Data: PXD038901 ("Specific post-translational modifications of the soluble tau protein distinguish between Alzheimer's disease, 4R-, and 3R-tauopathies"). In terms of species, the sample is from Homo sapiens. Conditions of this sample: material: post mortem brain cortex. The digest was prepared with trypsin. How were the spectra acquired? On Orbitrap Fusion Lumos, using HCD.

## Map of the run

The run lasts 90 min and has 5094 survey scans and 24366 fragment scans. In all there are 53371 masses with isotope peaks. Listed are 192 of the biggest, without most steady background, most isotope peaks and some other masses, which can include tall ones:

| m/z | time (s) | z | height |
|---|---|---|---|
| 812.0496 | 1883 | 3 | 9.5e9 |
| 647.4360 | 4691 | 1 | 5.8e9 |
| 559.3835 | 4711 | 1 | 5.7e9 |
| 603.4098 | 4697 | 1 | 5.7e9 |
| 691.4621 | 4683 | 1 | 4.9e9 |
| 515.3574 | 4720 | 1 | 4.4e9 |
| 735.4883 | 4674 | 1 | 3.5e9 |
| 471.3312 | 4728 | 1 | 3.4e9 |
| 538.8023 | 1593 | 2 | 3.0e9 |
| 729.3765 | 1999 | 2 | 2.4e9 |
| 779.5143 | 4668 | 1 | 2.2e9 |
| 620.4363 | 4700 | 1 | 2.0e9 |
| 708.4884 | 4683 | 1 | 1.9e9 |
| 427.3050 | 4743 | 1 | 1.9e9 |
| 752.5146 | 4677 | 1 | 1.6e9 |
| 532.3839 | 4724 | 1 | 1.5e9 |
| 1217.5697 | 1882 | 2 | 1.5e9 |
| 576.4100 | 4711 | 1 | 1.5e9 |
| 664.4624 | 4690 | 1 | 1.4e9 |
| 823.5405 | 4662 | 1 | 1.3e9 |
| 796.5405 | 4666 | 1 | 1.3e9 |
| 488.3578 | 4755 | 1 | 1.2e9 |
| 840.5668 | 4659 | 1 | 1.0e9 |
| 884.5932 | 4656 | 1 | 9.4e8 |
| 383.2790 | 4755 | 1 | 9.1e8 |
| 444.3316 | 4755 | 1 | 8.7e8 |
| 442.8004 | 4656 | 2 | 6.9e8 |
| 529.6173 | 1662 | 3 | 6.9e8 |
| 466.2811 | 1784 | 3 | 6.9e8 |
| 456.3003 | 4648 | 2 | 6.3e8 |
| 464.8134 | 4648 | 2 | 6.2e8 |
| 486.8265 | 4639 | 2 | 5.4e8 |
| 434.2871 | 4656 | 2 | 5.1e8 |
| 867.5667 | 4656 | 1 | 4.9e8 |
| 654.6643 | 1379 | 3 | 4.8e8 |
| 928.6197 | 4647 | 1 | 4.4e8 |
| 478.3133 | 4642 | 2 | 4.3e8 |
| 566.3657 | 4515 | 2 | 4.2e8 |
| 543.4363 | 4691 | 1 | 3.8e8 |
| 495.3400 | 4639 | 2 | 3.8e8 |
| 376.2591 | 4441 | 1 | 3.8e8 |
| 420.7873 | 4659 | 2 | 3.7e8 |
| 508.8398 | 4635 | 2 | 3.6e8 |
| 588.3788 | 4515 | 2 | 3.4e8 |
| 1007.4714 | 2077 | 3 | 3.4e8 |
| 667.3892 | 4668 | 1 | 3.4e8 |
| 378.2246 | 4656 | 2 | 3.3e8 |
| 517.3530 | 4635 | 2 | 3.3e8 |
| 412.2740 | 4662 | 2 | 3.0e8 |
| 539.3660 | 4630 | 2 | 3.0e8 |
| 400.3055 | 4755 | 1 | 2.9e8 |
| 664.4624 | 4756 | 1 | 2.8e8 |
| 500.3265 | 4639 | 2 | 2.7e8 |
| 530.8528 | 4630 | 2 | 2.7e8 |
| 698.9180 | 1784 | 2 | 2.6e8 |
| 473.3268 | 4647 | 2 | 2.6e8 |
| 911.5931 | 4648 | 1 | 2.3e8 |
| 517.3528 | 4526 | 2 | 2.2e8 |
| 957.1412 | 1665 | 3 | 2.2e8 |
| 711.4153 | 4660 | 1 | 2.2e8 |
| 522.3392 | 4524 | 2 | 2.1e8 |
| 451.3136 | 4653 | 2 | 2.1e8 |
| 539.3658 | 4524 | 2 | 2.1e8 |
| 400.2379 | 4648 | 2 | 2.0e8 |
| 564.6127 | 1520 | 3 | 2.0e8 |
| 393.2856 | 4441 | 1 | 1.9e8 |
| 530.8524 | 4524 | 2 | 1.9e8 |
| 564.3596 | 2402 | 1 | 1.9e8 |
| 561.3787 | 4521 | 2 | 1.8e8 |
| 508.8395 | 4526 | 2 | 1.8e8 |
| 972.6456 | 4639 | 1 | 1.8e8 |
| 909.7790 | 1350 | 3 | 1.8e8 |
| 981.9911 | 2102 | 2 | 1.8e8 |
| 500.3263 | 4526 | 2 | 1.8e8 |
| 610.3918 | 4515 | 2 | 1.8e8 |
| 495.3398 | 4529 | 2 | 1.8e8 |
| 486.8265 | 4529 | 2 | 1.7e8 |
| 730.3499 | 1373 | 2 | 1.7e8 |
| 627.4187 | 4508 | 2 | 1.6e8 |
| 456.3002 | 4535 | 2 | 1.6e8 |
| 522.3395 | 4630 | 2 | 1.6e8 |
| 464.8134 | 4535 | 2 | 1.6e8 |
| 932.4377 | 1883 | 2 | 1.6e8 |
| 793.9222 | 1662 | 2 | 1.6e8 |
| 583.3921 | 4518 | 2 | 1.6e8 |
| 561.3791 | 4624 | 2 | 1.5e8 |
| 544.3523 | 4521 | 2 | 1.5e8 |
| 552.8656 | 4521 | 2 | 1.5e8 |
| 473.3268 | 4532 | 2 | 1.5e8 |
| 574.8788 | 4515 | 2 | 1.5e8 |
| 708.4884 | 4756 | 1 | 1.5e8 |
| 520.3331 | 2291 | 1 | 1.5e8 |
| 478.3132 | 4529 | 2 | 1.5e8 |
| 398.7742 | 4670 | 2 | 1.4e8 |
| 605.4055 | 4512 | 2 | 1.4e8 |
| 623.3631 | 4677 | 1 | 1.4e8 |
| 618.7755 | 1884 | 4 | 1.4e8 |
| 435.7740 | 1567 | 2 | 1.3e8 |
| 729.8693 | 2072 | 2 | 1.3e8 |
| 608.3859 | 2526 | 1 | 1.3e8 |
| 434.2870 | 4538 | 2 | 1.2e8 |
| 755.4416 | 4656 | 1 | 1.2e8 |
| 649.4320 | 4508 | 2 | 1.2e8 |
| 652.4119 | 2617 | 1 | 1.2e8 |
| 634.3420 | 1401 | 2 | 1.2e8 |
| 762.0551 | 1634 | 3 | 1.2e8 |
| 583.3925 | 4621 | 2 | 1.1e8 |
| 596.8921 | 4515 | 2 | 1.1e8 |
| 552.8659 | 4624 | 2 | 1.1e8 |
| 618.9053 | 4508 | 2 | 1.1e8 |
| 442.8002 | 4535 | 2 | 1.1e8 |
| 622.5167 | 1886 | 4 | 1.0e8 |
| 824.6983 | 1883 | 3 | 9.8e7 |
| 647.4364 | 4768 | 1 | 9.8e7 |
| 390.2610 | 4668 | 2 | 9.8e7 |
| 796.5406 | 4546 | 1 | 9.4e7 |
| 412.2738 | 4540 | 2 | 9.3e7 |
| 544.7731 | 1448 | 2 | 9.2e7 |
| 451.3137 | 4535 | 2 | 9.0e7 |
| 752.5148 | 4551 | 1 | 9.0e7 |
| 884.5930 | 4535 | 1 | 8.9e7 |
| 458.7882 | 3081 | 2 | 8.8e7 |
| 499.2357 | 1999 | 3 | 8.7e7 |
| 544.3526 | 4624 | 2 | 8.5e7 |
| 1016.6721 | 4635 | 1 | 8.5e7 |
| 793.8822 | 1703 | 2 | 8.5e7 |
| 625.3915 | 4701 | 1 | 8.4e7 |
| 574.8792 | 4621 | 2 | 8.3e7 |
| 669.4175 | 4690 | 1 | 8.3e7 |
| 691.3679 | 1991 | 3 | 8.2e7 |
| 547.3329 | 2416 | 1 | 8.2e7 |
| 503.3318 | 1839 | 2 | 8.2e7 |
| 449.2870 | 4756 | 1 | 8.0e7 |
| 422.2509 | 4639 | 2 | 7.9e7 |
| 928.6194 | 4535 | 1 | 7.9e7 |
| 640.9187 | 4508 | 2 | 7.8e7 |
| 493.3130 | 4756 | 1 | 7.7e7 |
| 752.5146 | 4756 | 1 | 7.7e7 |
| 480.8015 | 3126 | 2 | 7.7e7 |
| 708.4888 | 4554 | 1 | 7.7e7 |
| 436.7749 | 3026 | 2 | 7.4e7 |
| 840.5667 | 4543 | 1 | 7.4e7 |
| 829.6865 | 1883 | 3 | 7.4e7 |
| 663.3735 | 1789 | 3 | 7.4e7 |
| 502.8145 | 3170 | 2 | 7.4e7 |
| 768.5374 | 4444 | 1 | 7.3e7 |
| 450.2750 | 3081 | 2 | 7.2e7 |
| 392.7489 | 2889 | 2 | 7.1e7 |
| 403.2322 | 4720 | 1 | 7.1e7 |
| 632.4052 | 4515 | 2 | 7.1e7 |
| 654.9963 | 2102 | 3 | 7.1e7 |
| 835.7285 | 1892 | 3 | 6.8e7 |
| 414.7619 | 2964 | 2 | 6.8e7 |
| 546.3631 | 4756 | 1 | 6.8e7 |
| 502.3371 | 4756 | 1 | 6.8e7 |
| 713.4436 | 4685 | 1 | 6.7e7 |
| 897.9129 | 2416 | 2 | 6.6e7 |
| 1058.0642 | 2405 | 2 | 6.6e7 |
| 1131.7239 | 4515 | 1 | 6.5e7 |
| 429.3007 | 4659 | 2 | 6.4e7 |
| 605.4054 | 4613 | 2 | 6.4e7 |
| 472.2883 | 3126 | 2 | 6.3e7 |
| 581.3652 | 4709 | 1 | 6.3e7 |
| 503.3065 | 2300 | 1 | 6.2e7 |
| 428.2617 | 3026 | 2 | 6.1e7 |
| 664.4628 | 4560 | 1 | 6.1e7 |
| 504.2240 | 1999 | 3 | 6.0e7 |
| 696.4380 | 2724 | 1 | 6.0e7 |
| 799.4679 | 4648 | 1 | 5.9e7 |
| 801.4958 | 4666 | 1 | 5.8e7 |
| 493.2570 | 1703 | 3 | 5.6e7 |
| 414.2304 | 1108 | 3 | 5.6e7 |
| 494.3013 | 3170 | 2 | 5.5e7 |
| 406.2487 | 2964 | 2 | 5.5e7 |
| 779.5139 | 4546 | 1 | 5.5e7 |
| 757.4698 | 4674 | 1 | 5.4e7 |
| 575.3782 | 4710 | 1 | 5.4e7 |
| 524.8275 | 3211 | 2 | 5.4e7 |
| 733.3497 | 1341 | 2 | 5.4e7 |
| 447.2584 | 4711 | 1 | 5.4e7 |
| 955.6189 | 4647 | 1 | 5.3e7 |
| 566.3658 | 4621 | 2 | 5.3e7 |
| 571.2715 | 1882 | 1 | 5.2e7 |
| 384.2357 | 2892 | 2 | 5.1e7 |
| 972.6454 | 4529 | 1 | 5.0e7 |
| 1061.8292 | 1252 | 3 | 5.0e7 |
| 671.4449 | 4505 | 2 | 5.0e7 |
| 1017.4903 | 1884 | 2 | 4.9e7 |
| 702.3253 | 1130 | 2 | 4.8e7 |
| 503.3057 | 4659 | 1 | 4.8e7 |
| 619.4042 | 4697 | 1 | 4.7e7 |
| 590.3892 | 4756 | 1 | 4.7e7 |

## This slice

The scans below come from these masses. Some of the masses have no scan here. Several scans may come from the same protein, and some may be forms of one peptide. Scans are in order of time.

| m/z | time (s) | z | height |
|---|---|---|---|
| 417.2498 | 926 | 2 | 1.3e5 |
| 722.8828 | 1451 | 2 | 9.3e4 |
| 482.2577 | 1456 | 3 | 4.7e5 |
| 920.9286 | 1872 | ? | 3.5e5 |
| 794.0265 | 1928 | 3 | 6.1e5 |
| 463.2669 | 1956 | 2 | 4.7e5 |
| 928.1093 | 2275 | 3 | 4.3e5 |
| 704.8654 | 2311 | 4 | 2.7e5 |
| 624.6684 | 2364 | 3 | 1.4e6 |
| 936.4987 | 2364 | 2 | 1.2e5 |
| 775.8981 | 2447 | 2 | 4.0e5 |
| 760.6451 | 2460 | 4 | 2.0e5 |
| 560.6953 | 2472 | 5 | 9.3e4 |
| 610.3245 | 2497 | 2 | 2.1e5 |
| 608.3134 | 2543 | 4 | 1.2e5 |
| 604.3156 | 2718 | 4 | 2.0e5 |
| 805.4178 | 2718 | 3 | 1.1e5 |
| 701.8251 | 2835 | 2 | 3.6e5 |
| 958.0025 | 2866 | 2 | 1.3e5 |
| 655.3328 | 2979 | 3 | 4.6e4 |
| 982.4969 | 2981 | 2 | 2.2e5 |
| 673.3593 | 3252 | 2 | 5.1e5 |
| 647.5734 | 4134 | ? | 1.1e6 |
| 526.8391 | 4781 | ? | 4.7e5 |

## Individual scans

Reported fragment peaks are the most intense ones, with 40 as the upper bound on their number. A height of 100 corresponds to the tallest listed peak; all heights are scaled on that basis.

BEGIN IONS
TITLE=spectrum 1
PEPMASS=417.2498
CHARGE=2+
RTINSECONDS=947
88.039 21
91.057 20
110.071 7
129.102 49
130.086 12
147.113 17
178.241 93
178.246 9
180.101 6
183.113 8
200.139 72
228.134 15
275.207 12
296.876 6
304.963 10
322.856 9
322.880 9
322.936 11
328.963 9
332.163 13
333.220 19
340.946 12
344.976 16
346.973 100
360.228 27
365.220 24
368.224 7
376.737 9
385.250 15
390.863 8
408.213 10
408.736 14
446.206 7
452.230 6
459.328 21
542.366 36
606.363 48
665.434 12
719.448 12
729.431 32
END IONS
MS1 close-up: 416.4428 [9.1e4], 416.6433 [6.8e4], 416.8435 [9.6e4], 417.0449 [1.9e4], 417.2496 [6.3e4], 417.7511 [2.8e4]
Candidate sequences:
#1 NLM[Oxidation]ALKK (prob. 0.99)
Explained peaks: 129.102 -> y1-H2O; 130.086 -> y1-NH3; 147.113 -> y1; 200.139 -> a2; 228.134 -> b2; 275.207 -> y2; 332.163 -> int(LM[Oxidation]A); 360.228 -> y6^2; 385.250 -> precursor-CH4SO^2; 408.736 -> precursor-NH3^2; 446.206 -> b4; 459.328 -> y4; 542.366 -> y5-CH4SO; 606.363 -> y5; 719.448 -> y6

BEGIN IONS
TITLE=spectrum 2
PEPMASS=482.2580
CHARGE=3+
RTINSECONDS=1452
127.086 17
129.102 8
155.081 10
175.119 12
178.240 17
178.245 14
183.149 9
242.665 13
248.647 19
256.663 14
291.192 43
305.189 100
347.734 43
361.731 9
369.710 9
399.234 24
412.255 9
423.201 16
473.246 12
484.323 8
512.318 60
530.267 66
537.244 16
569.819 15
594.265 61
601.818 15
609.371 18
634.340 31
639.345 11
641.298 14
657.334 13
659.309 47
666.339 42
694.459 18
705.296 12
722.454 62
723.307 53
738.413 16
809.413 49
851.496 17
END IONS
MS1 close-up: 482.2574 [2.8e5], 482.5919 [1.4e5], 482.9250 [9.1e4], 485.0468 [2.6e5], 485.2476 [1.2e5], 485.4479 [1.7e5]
Candidate sequences:
#1 IERLPLEGNTM[Oxidation]R (prob. 0.99)
Explained peaks: 175.119 -> y1; 256.663 -> b4^2; 305.189 -> b5^2; 361.731 -> b6^2; 399.234 -> b3; 423.201 -> y3; 473.246 -> y4-CH4SO; 484.323 -> a4; 512.318 -> b4; 530.267 -> y5-CH4SO; 537.244 -> y4; 569.819 -> y10-CH4SO^2; 594.265 -> y5; 601.818 -> y10^2; 609.371 -> b5; 634.340 -> y11-CH4SO^2; 657.334 -> y11-H2O^2; 659.309 -> y6-CH4SO; 666.339 -> y11^2; 694.459 -> a6; 705.296 -> y6-H2O; 722.454 -> b6; 723.307 -> y6; 851.496 -> b7

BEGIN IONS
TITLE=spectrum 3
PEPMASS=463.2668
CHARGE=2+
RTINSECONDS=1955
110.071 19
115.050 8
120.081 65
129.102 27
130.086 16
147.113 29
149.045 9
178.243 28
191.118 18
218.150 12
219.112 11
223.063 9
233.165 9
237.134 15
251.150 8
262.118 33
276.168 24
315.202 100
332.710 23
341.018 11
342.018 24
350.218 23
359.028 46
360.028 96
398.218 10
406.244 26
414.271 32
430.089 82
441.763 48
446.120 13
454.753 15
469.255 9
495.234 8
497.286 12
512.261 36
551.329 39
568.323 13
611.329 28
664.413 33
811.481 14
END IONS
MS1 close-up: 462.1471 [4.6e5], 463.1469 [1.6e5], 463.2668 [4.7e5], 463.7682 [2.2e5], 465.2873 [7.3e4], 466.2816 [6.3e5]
Candidate sequences:
#1 [Carbamyl]-AFLHVPAK (prob. 0.85)
Explained peaks: 110.071 -> Imm-H; 115.050 -> b1; 120.081 -> Imm-F; 129.102 -> y1-H2O; 130.086 -> y1-NH3; 147.113 -> y1; 218.150 -> y2; 237.134 -> int(HV); 251.150 -> int(LH); 262.118 -> b2; 276.168 -> y5^2; 315.202 -> y3; 332.710 -> y6^2; 350.218 -> int(LHV); 398.218 -> int(FLH); 406.244 -> y7^2; 414.271 -> y4; 454.753 -> precursor-NH3^2; 497.286 -> int(FLHV); 512.261 -> b4; 551.329 -> y5; 611.329 -> b5; 664.413 -> y6; 811.481 -> y7

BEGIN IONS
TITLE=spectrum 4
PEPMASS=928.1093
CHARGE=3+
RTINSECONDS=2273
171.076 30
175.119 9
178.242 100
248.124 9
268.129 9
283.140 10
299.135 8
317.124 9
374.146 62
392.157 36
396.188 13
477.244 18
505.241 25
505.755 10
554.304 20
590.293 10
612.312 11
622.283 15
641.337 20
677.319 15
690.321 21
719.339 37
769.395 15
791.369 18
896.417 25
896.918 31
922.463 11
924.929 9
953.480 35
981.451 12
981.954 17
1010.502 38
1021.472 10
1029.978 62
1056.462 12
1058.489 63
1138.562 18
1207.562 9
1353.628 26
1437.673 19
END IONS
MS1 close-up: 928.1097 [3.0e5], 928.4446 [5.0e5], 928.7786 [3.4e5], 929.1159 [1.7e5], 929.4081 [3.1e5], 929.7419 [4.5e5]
Candidate sequences:
#1 GAPPPGMMGPPP[Oxidation]GMRPPMGPPM[Dioxidation]GIPPGR (prob. 0.20)
#2 GAPPP[Oxidation]GMMGPPPGMRPPMGPPM[Dioxidation]GIPPGR (prob. 0.10)
Positional isomers that this scan does not fully resolve.
Explained peaks (first sequence): 175.119 -> y1; 477.244 -> b6; 505.755 -> y10^2; 953.480 -> y9; 1010.502 -> y10

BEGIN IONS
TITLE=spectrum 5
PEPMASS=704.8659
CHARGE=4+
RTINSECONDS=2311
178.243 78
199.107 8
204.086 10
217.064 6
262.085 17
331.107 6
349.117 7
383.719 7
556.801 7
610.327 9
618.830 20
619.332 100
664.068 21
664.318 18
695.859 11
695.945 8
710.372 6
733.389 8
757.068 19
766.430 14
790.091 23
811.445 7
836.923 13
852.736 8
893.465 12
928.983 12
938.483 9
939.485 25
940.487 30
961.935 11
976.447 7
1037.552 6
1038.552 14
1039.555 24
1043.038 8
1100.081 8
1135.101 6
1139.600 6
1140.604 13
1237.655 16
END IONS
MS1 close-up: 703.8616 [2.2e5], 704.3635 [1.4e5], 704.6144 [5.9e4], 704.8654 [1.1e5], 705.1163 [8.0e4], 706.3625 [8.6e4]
Candidate sequences:
#1 M[Oxidation]NSVVALDLAISKETDAFQPHKQTR picked at isotope +1 (prob. 0.90)
Explained peaks: 262.085 -> b2; 331.107 -> b3-H2O; 349.117 -> b3; 383.719 -> y6^2; 556.801 -> y9^2; 733.389 -> y19^3; 757.068 -> y20^3; 766.430 -> y6; 790.091 -> y21^3; 836.923 -> y14^2; 893.465 -> y15^2; 928.983 -> y16^2; 1043.038 -> y18^2; 1135.101 -> y20^2

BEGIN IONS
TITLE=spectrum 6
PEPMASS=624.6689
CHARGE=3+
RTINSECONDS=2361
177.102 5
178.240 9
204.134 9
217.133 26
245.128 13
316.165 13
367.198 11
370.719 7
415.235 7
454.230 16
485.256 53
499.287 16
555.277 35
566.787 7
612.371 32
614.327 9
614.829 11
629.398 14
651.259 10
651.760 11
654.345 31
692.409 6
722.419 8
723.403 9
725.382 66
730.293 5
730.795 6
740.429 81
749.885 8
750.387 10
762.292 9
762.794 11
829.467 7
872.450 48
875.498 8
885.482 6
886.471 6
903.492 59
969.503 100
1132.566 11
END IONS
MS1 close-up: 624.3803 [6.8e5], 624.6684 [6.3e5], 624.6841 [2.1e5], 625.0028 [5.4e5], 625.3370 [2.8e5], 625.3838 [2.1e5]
Candidate sequences:
#1 KALEGLQYPFAVTSYGK (prob. 0.99)
Explained peaks: 204.134 -> y2; 217.133 -> int(PF-CO); 245.128 -> int(PF); 316.165 -> int(PFA); 367.198 -> y3; 370.719 -> b7^2; 415.235 -> int(PFAV); 454.230 -> y4; 485.256 -> y9^2; 499.287 -> b5; 555.277 -> y5; 566.787 -> y10^2; 612.371 -> b6; 654.345 -> y6; 722.419 -> b7-H2O; 723.403 -> b7-NH3; 725.382 -> y7; 740.429 -> b7; 872.450 -> y8; 875.498 -> a8; 885.482 -> b8-H2O; 886.471 -> b8-NH3; 903.492 -> b8; 969.503 -> y9; 1132.566 -> y10

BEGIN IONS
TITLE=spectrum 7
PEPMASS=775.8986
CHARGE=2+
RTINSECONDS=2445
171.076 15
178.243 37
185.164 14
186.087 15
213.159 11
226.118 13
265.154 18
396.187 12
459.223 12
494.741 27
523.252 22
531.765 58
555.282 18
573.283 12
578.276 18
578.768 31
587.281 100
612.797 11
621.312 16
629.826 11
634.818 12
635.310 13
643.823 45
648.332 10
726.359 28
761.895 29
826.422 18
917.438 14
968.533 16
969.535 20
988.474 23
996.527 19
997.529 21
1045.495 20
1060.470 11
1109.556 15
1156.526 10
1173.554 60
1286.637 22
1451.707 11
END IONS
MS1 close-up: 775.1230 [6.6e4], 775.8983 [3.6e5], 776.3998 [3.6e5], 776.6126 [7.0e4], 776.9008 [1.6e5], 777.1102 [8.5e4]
Candidate sequences:
#1 LGLKEM[Oxidation]DNAGQLVF (prob. 0.80)
Explained peaks: 185.164 -> int(LV-CO); 186.087 -> int(NA); 213.159 -> int(LV); 265.154 -> y2; 459.223 -> b8^2; 494.741 -> b9^2; 523.252 -> b10^2; 578.276 -> b11-H2O^2; 578.768 -> b11-NH3^2; 587.281 -> b11^2; 634.818 -> b12-H2O^2; 635.310 -> b12-NH3^2; 643.823 -> b12^2; 917.438 -> b8; 988.474 -> b9; 1045.495 -> b10; 1109.556 -> b11-CH4SO; 1156.526 -> b11-NH3; 1173.554 -> b11; 1286.637 -> b12

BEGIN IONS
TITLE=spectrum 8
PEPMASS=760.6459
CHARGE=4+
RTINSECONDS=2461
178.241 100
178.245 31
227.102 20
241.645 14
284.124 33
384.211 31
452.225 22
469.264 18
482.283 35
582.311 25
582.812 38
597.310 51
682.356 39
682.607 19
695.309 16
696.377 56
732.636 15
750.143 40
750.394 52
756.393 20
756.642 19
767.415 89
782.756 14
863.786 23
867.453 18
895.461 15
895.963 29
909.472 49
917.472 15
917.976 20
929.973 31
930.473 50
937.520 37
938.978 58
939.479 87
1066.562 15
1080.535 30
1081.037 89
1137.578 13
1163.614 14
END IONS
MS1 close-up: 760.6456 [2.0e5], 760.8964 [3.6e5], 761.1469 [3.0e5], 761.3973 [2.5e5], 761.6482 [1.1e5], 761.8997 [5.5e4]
Candidate sequences:
#1 [Carbamyl]-ASLHGGEPTTIIRQDLGSPEGIAVDHLGR (prob. 0.35)
Explained peaks: 227.102 -> int(EP); 241.645 -> y4^2; 284.124 -> int(GEP); 384.211 -> y7^2; 452.225 -> b4; 469.264 -> y9^2; 482.283 -> y4; 582.311 -> y11^2; 597.310 -> y5; 695.309 -> b7; 696.377 -> y6; 750.394 -> y7-NH3; 756.393 -> precursor-NH3^4; 756.642 -> precursor-NH3^4 isotope; 767.415 -> y7; 895.461 -> b17^2; 895.963 -> b17^2 isotope; 929.973 -> b18-H2O^2; 930.473 -> b18-NH3^2; 937.520 -> y9; 938.978 -> b18^2; 939.479 -> b18^2 isotope; 1066.562 -> y10; 1080.535 -> b21^2; 1163.614 -> y11

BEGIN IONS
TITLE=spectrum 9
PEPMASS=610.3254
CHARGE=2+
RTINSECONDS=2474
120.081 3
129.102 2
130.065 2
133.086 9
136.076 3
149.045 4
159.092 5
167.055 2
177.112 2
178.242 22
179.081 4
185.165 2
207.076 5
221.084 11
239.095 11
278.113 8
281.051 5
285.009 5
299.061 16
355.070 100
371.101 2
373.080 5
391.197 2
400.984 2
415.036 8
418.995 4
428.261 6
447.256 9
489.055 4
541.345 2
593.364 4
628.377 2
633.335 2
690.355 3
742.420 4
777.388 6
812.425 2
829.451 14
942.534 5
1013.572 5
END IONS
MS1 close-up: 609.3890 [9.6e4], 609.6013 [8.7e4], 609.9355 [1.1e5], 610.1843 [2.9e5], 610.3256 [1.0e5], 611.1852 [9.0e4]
Candidate sequences:
#1 [Carbamyl]-YALSNSIGPVR (prob. 0.90)
Explained peaks: 136.076 -> Imm-Y; 179.081 -> a1; 207.076 -> b1; 278.113 -> b2; 391.197 -> b3; 428.261 -> y4; 541.345 -> y5; 628.377 -> y6; 742.420 -> y7; 812.425 -> y8-NH3; 829.451 -> y8; 942.534 -> y9; 1013.572 -> y10

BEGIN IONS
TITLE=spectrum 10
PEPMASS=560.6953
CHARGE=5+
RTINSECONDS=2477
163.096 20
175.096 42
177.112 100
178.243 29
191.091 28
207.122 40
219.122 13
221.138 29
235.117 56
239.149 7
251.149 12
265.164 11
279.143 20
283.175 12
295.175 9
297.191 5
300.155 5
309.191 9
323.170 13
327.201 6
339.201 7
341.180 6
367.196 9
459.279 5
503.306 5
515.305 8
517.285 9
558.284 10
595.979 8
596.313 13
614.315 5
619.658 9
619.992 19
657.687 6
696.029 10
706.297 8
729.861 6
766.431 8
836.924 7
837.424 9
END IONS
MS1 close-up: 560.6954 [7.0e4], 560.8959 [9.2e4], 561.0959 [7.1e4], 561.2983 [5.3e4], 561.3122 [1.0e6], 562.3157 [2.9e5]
Candidate sequences:
#1 MNSVVALDLAISKETDAFQPHKQTR (prob. 0.60)
Explained peaks: 558.284 -> y14^3; 595.979 -> y15^3; 596.313 -> y15^3 isotope; 614.315 -> y10^2; 619.658 -> y16^3; 619.992 -> y16^3 isotope; 766.431 -> y6; 836.924 -> y14^2; 837.424 -> y14^2 isotope

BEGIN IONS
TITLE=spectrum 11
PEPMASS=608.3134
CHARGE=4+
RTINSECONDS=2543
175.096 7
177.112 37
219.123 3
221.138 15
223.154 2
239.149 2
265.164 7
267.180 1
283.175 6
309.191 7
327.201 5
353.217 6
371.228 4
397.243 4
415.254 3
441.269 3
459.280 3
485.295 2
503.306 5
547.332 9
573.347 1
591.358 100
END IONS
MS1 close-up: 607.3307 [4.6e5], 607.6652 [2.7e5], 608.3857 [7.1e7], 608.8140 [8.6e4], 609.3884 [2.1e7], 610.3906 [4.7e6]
Candidate sequences:
#1 M[Oxidation]NSVVALDLAISKETDAFQPHK (prob. 0.60)
Explained peaks: nothing assigned

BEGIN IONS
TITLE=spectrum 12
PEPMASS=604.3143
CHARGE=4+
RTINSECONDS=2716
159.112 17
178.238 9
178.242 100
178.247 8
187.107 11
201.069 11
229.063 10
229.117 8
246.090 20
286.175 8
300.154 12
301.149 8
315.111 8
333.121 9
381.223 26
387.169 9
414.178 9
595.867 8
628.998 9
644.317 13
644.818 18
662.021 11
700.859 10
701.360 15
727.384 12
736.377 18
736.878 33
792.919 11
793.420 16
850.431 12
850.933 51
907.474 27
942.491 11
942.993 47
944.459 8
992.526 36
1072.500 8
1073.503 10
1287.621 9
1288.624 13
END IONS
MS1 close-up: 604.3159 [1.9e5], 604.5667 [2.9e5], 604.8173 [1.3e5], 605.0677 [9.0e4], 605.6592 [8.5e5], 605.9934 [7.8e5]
Candidate sequences:
#1 MNSVVALDLAISKETDAFQPHK (prob. 0.99)
Explained peaks: 229.063 -> b2-NH3; 246.090 -> b2; 286.175 -> int(SVV); 300.154 -> int(ALD); 301.149 -> int(NSV); 315.111 -> b3-H2O; 333.121 -> b3; 381.223 -> y3; 414.178 -> b4-H2O; 644.317 -> y11^2; 644.818 -> y11^2 isotope; 700.859 -> y12^2; 701.360 -> y12^2 isotope; 727.384 -> y6; 736.377 -> y13^2; 792.919 -> y14^2; 793.420 -> y14^2 isotope; 850.431 -> y15^2; 942.491 -> y17^2; 1072.500 -> y9; 1073.503 -> y9 isotope; 1287.621 -> y11; 1288.624 -> y11 isotope

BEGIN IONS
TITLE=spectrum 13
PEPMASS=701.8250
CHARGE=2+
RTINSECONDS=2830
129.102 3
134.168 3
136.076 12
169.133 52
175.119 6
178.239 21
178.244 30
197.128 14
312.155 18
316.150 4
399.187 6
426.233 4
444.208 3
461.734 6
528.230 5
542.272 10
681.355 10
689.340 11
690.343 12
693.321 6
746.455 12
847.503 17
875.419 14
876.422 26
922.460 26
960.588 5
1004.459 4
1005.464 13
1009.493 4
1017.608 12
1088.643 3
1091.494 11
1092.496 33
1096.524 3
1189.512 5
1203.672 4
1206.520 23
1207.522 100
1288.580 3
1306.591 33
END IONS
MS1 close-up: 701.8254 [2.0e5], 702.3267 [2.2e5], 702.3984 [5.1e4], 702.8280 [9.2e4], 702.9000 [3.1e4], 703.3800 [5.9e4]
Candidate sequences:
#1 PVDSEWFGFYR (prob. 0.99)
Explained peaks: 136.076 -> Imm-Y; 169.133 -> a2; 175.119 -> y1; 197.128 -> b2; 312.155 -> b3; 399.187 -> b4; 528.230 -> b5; 542.272 -> y4; 689.340 -> y5; 875.419 -> y6; 1004.459 -> y7; 1091.494 -> y8; 1206.520 -> y9

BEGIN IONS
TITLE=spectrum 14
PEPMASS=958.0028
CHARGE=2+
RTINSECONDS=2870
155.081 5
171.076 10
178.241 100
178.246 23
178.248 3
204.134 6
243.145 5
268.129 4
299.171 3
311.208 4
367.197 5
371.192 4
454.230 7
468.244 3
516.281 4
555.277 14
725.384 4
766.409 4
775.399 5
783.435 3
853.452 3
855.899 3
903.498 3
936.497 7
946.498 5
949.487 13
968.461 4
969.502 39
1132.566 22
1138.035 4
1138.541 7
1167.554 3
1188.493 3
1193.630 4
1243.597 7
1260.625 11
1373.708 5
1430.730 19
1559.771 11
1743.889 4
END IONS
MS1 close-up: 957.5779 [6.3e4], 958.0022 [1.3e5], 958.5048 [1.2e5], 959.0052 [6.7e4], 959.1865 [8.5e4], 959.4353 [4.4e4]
Compared with scan 6, the neutral mass is about 43.01 Da heavier. Recurring here: that scan's y2, y3, y4, y5, y7, y9 and y10. Shifted by that mass: that scan's b7 to 783.435, b8 to 946.498.
Candidate sequences:
#1 [Carbamyl]-KALEGLQYPFAVTSYGK (prob. 0.85)
Explained peaks: 204.134 -> y2; 243.145 -> b2; 299.171 -> int(GLQ); 367.197 -> y3; 371.192 -> int(ALEG); 454.230 -> y4; 468.244 -> b4-NH3; 516.281 -> int(PFAVT); 555.277 -> y5; 725.384 -> y7; 766.409 -> b7-NH3; 783.435 -> b7; 946.498 -> b8; 949.487 -> precursor-NH3^2; 969.502 -> y9; 1132.566 -> y10; 1243.597 -> y11-NH3; 1260.625 -> y11; 1373.708 -> y12; 1430.730 -> y13; 1559.771 -> y14; 1743.889 -> y16

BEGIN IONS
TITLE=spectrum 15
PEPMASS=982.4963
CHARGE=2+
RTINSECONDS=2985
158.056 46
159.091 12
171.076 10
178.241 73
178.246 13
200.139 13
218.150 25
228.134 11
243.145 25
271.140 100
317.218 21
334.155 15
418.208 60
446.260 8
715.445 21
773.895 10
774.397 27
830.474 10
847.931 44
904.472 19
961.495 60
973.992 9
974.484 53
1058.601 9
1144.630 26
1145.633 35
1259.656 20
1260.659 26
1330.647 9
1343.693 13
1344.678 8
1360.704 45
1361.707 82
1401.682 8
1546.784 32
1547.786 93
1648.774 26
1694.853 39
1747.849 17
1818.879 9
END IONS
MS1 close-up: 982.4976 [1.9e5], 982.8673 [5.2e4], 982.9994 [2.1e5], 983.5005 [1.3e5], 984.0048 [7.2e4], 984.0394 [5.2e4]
Candidate sequences:
#1 [Carbamyl]-NIFWTDSNLDRIEVAK (prob. 0.90)
Explained peaks: 158.056 -> b1; 159.091 -> Imm-W; 200.139 -> y2-H2O; 218.150 -> y2; 228.134 -> int(NL); 243.145 -> a2; 271.140 -> b2; 317.218 -> y3; 334.155 -> int(FW); 418.208 -> b3; 446.260 -> y4; 715.445 -> y6; 773.895 -> y13^2; 830.474 -> y7; 1144.630 -> y10; 1145.633 -> y10 isotope; 1259.656 -> y11; 1260.659 -> y11 isotope; 1360.704 -> y12; 1546.784 -> y13

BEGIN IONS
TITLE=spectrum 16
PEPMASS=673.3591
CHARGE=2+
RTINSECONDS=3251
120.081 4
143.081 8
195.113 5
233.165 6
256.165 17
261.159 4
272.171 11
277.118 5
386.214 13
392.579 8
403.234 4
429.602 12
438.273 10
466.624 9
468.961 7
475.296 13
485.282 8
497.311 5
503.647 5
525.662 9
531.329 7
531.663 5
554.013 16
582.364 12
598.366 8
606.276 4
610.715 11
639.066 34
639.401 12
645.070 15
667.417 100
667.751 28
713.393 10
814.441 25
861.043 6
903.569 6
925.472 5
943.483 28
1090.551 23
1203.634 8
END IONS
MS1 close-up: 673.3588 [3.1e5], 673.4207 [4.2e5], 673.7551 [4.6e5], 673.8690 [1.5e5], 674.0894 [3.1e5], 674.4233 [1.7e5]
Candidate sequences:
#1 [Carbamyl]-VLFETDLVNPR (prob. 0.85)
Explained peaks: 120.081 -> Imm-F; 143.081 -> b1; 256.165 -> b2; 272.171 -> y2; 386.214 -> y3; 403.234 -> b3; 485.282 -> y4; 598.366 -> y5; 713.393 -> y6; 814.441 -> y7; 925.472 -> y8-H2O; 943.483 -> y8; 1090.551 -> y9; 1203.634 -> y10

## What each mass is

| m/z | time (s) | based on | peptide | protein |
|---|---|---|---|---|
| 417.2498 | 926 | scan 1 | NLM[Oxidation]ALKK | PPT1 |
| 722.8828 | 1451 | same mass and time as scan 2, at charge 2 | IERLPLEGNTM[Oxidation]R | NID1 |
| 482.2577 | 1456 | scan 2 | IERLPLEGNTM[Oxidation]R | NID1 |
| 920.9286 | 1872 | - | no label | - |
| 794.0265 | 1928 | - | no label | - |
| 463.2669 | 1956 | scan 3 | [Carbamyl]-AFLHVPAK | NID1 |
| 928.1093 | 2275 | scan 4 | GAPPPGMMGPPP[Oxidation]GMRPPMGPPM[Dioxidation]GIPPGR (only a guess) | SNRPB, if the peptide is right |
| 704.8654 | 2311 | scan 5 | M[Oxidation]NSVVALDLAISKETDAFQPHKQTR picked at isotope +1 | NID1 |
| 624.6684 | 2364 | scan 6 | KALEGLQYPFAVTSYGK | NID1 |
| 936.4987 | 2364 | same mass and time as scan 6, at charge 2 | KALEGLQYPFAVTSYGK | NID1 |
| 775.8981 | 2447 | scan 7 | LGLKEM[Oxidation]DNAGQLVF (uncertain) | PPT1, if the peptide is right |
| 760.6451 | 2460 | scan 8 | [Carbamyl]-ASLHGGEPTTIIRQDLGSPEGIAVDHLGR (only a guess) | NID1, if the peptide is right |
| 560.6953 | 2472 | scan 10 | MNSVVALDLAISKETDAFQPHKQTR (uncertain) | NID1, if the peptide is right |
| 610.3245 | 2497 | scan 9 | [Carbamyl]-YALSNSIGPVR | NID1 |
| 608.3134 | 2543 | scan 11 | M[Oxidation]NSVVALDLAISKETDAFQPHK (uncertain) | NID1, if the peptide is right |
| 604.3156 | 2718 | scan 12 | MNSVVALDLAISKETDAFQPHK | NID1 |
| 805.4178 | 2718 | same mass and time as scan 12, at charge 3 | MNSVVALDLAISKETDAFQPHK | NID1 |
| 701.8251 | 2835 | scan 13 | PVDSEWFGFYR | PPT1 |
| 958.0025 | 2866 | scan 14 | [Carbamyl]-KALEGLQYPFAVTSYGK | NID1 |
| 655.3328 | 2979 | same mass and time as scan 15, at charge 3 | [Carbamyl]-NIFWTDSNLDRIEVAK | NID1 |
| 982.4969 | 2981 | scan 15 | [Carbamyl]-NIFWTDSNLDRIEVAK | NID1 |
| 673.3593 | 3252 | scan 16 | [Carbamyl]-VLFETDLVNPR | NID1 |
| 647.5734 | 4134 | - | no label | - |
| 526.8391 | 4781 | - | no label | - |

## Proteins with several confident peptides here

- Scans 1 and 13: 2 peptides of Palmitoyl-protein thioesterase 1 (PPT1, P50897). These scans cover residues 218-224 and 238-248 of its 306 residues. Scan 7 may belong here too.
- Scans 2, 3, 5, 6, 9, 12, 14, 15 and 16: 8 peptides of Nidogen-1 (NID1, P14543). These scans cover residues 651-661, 954-965, 971-978, 1034-1049, 1057-1067, 1145-1161 and 1170-1194 of its 1247 residues. Scans 8, 10 and 11 may belong here too.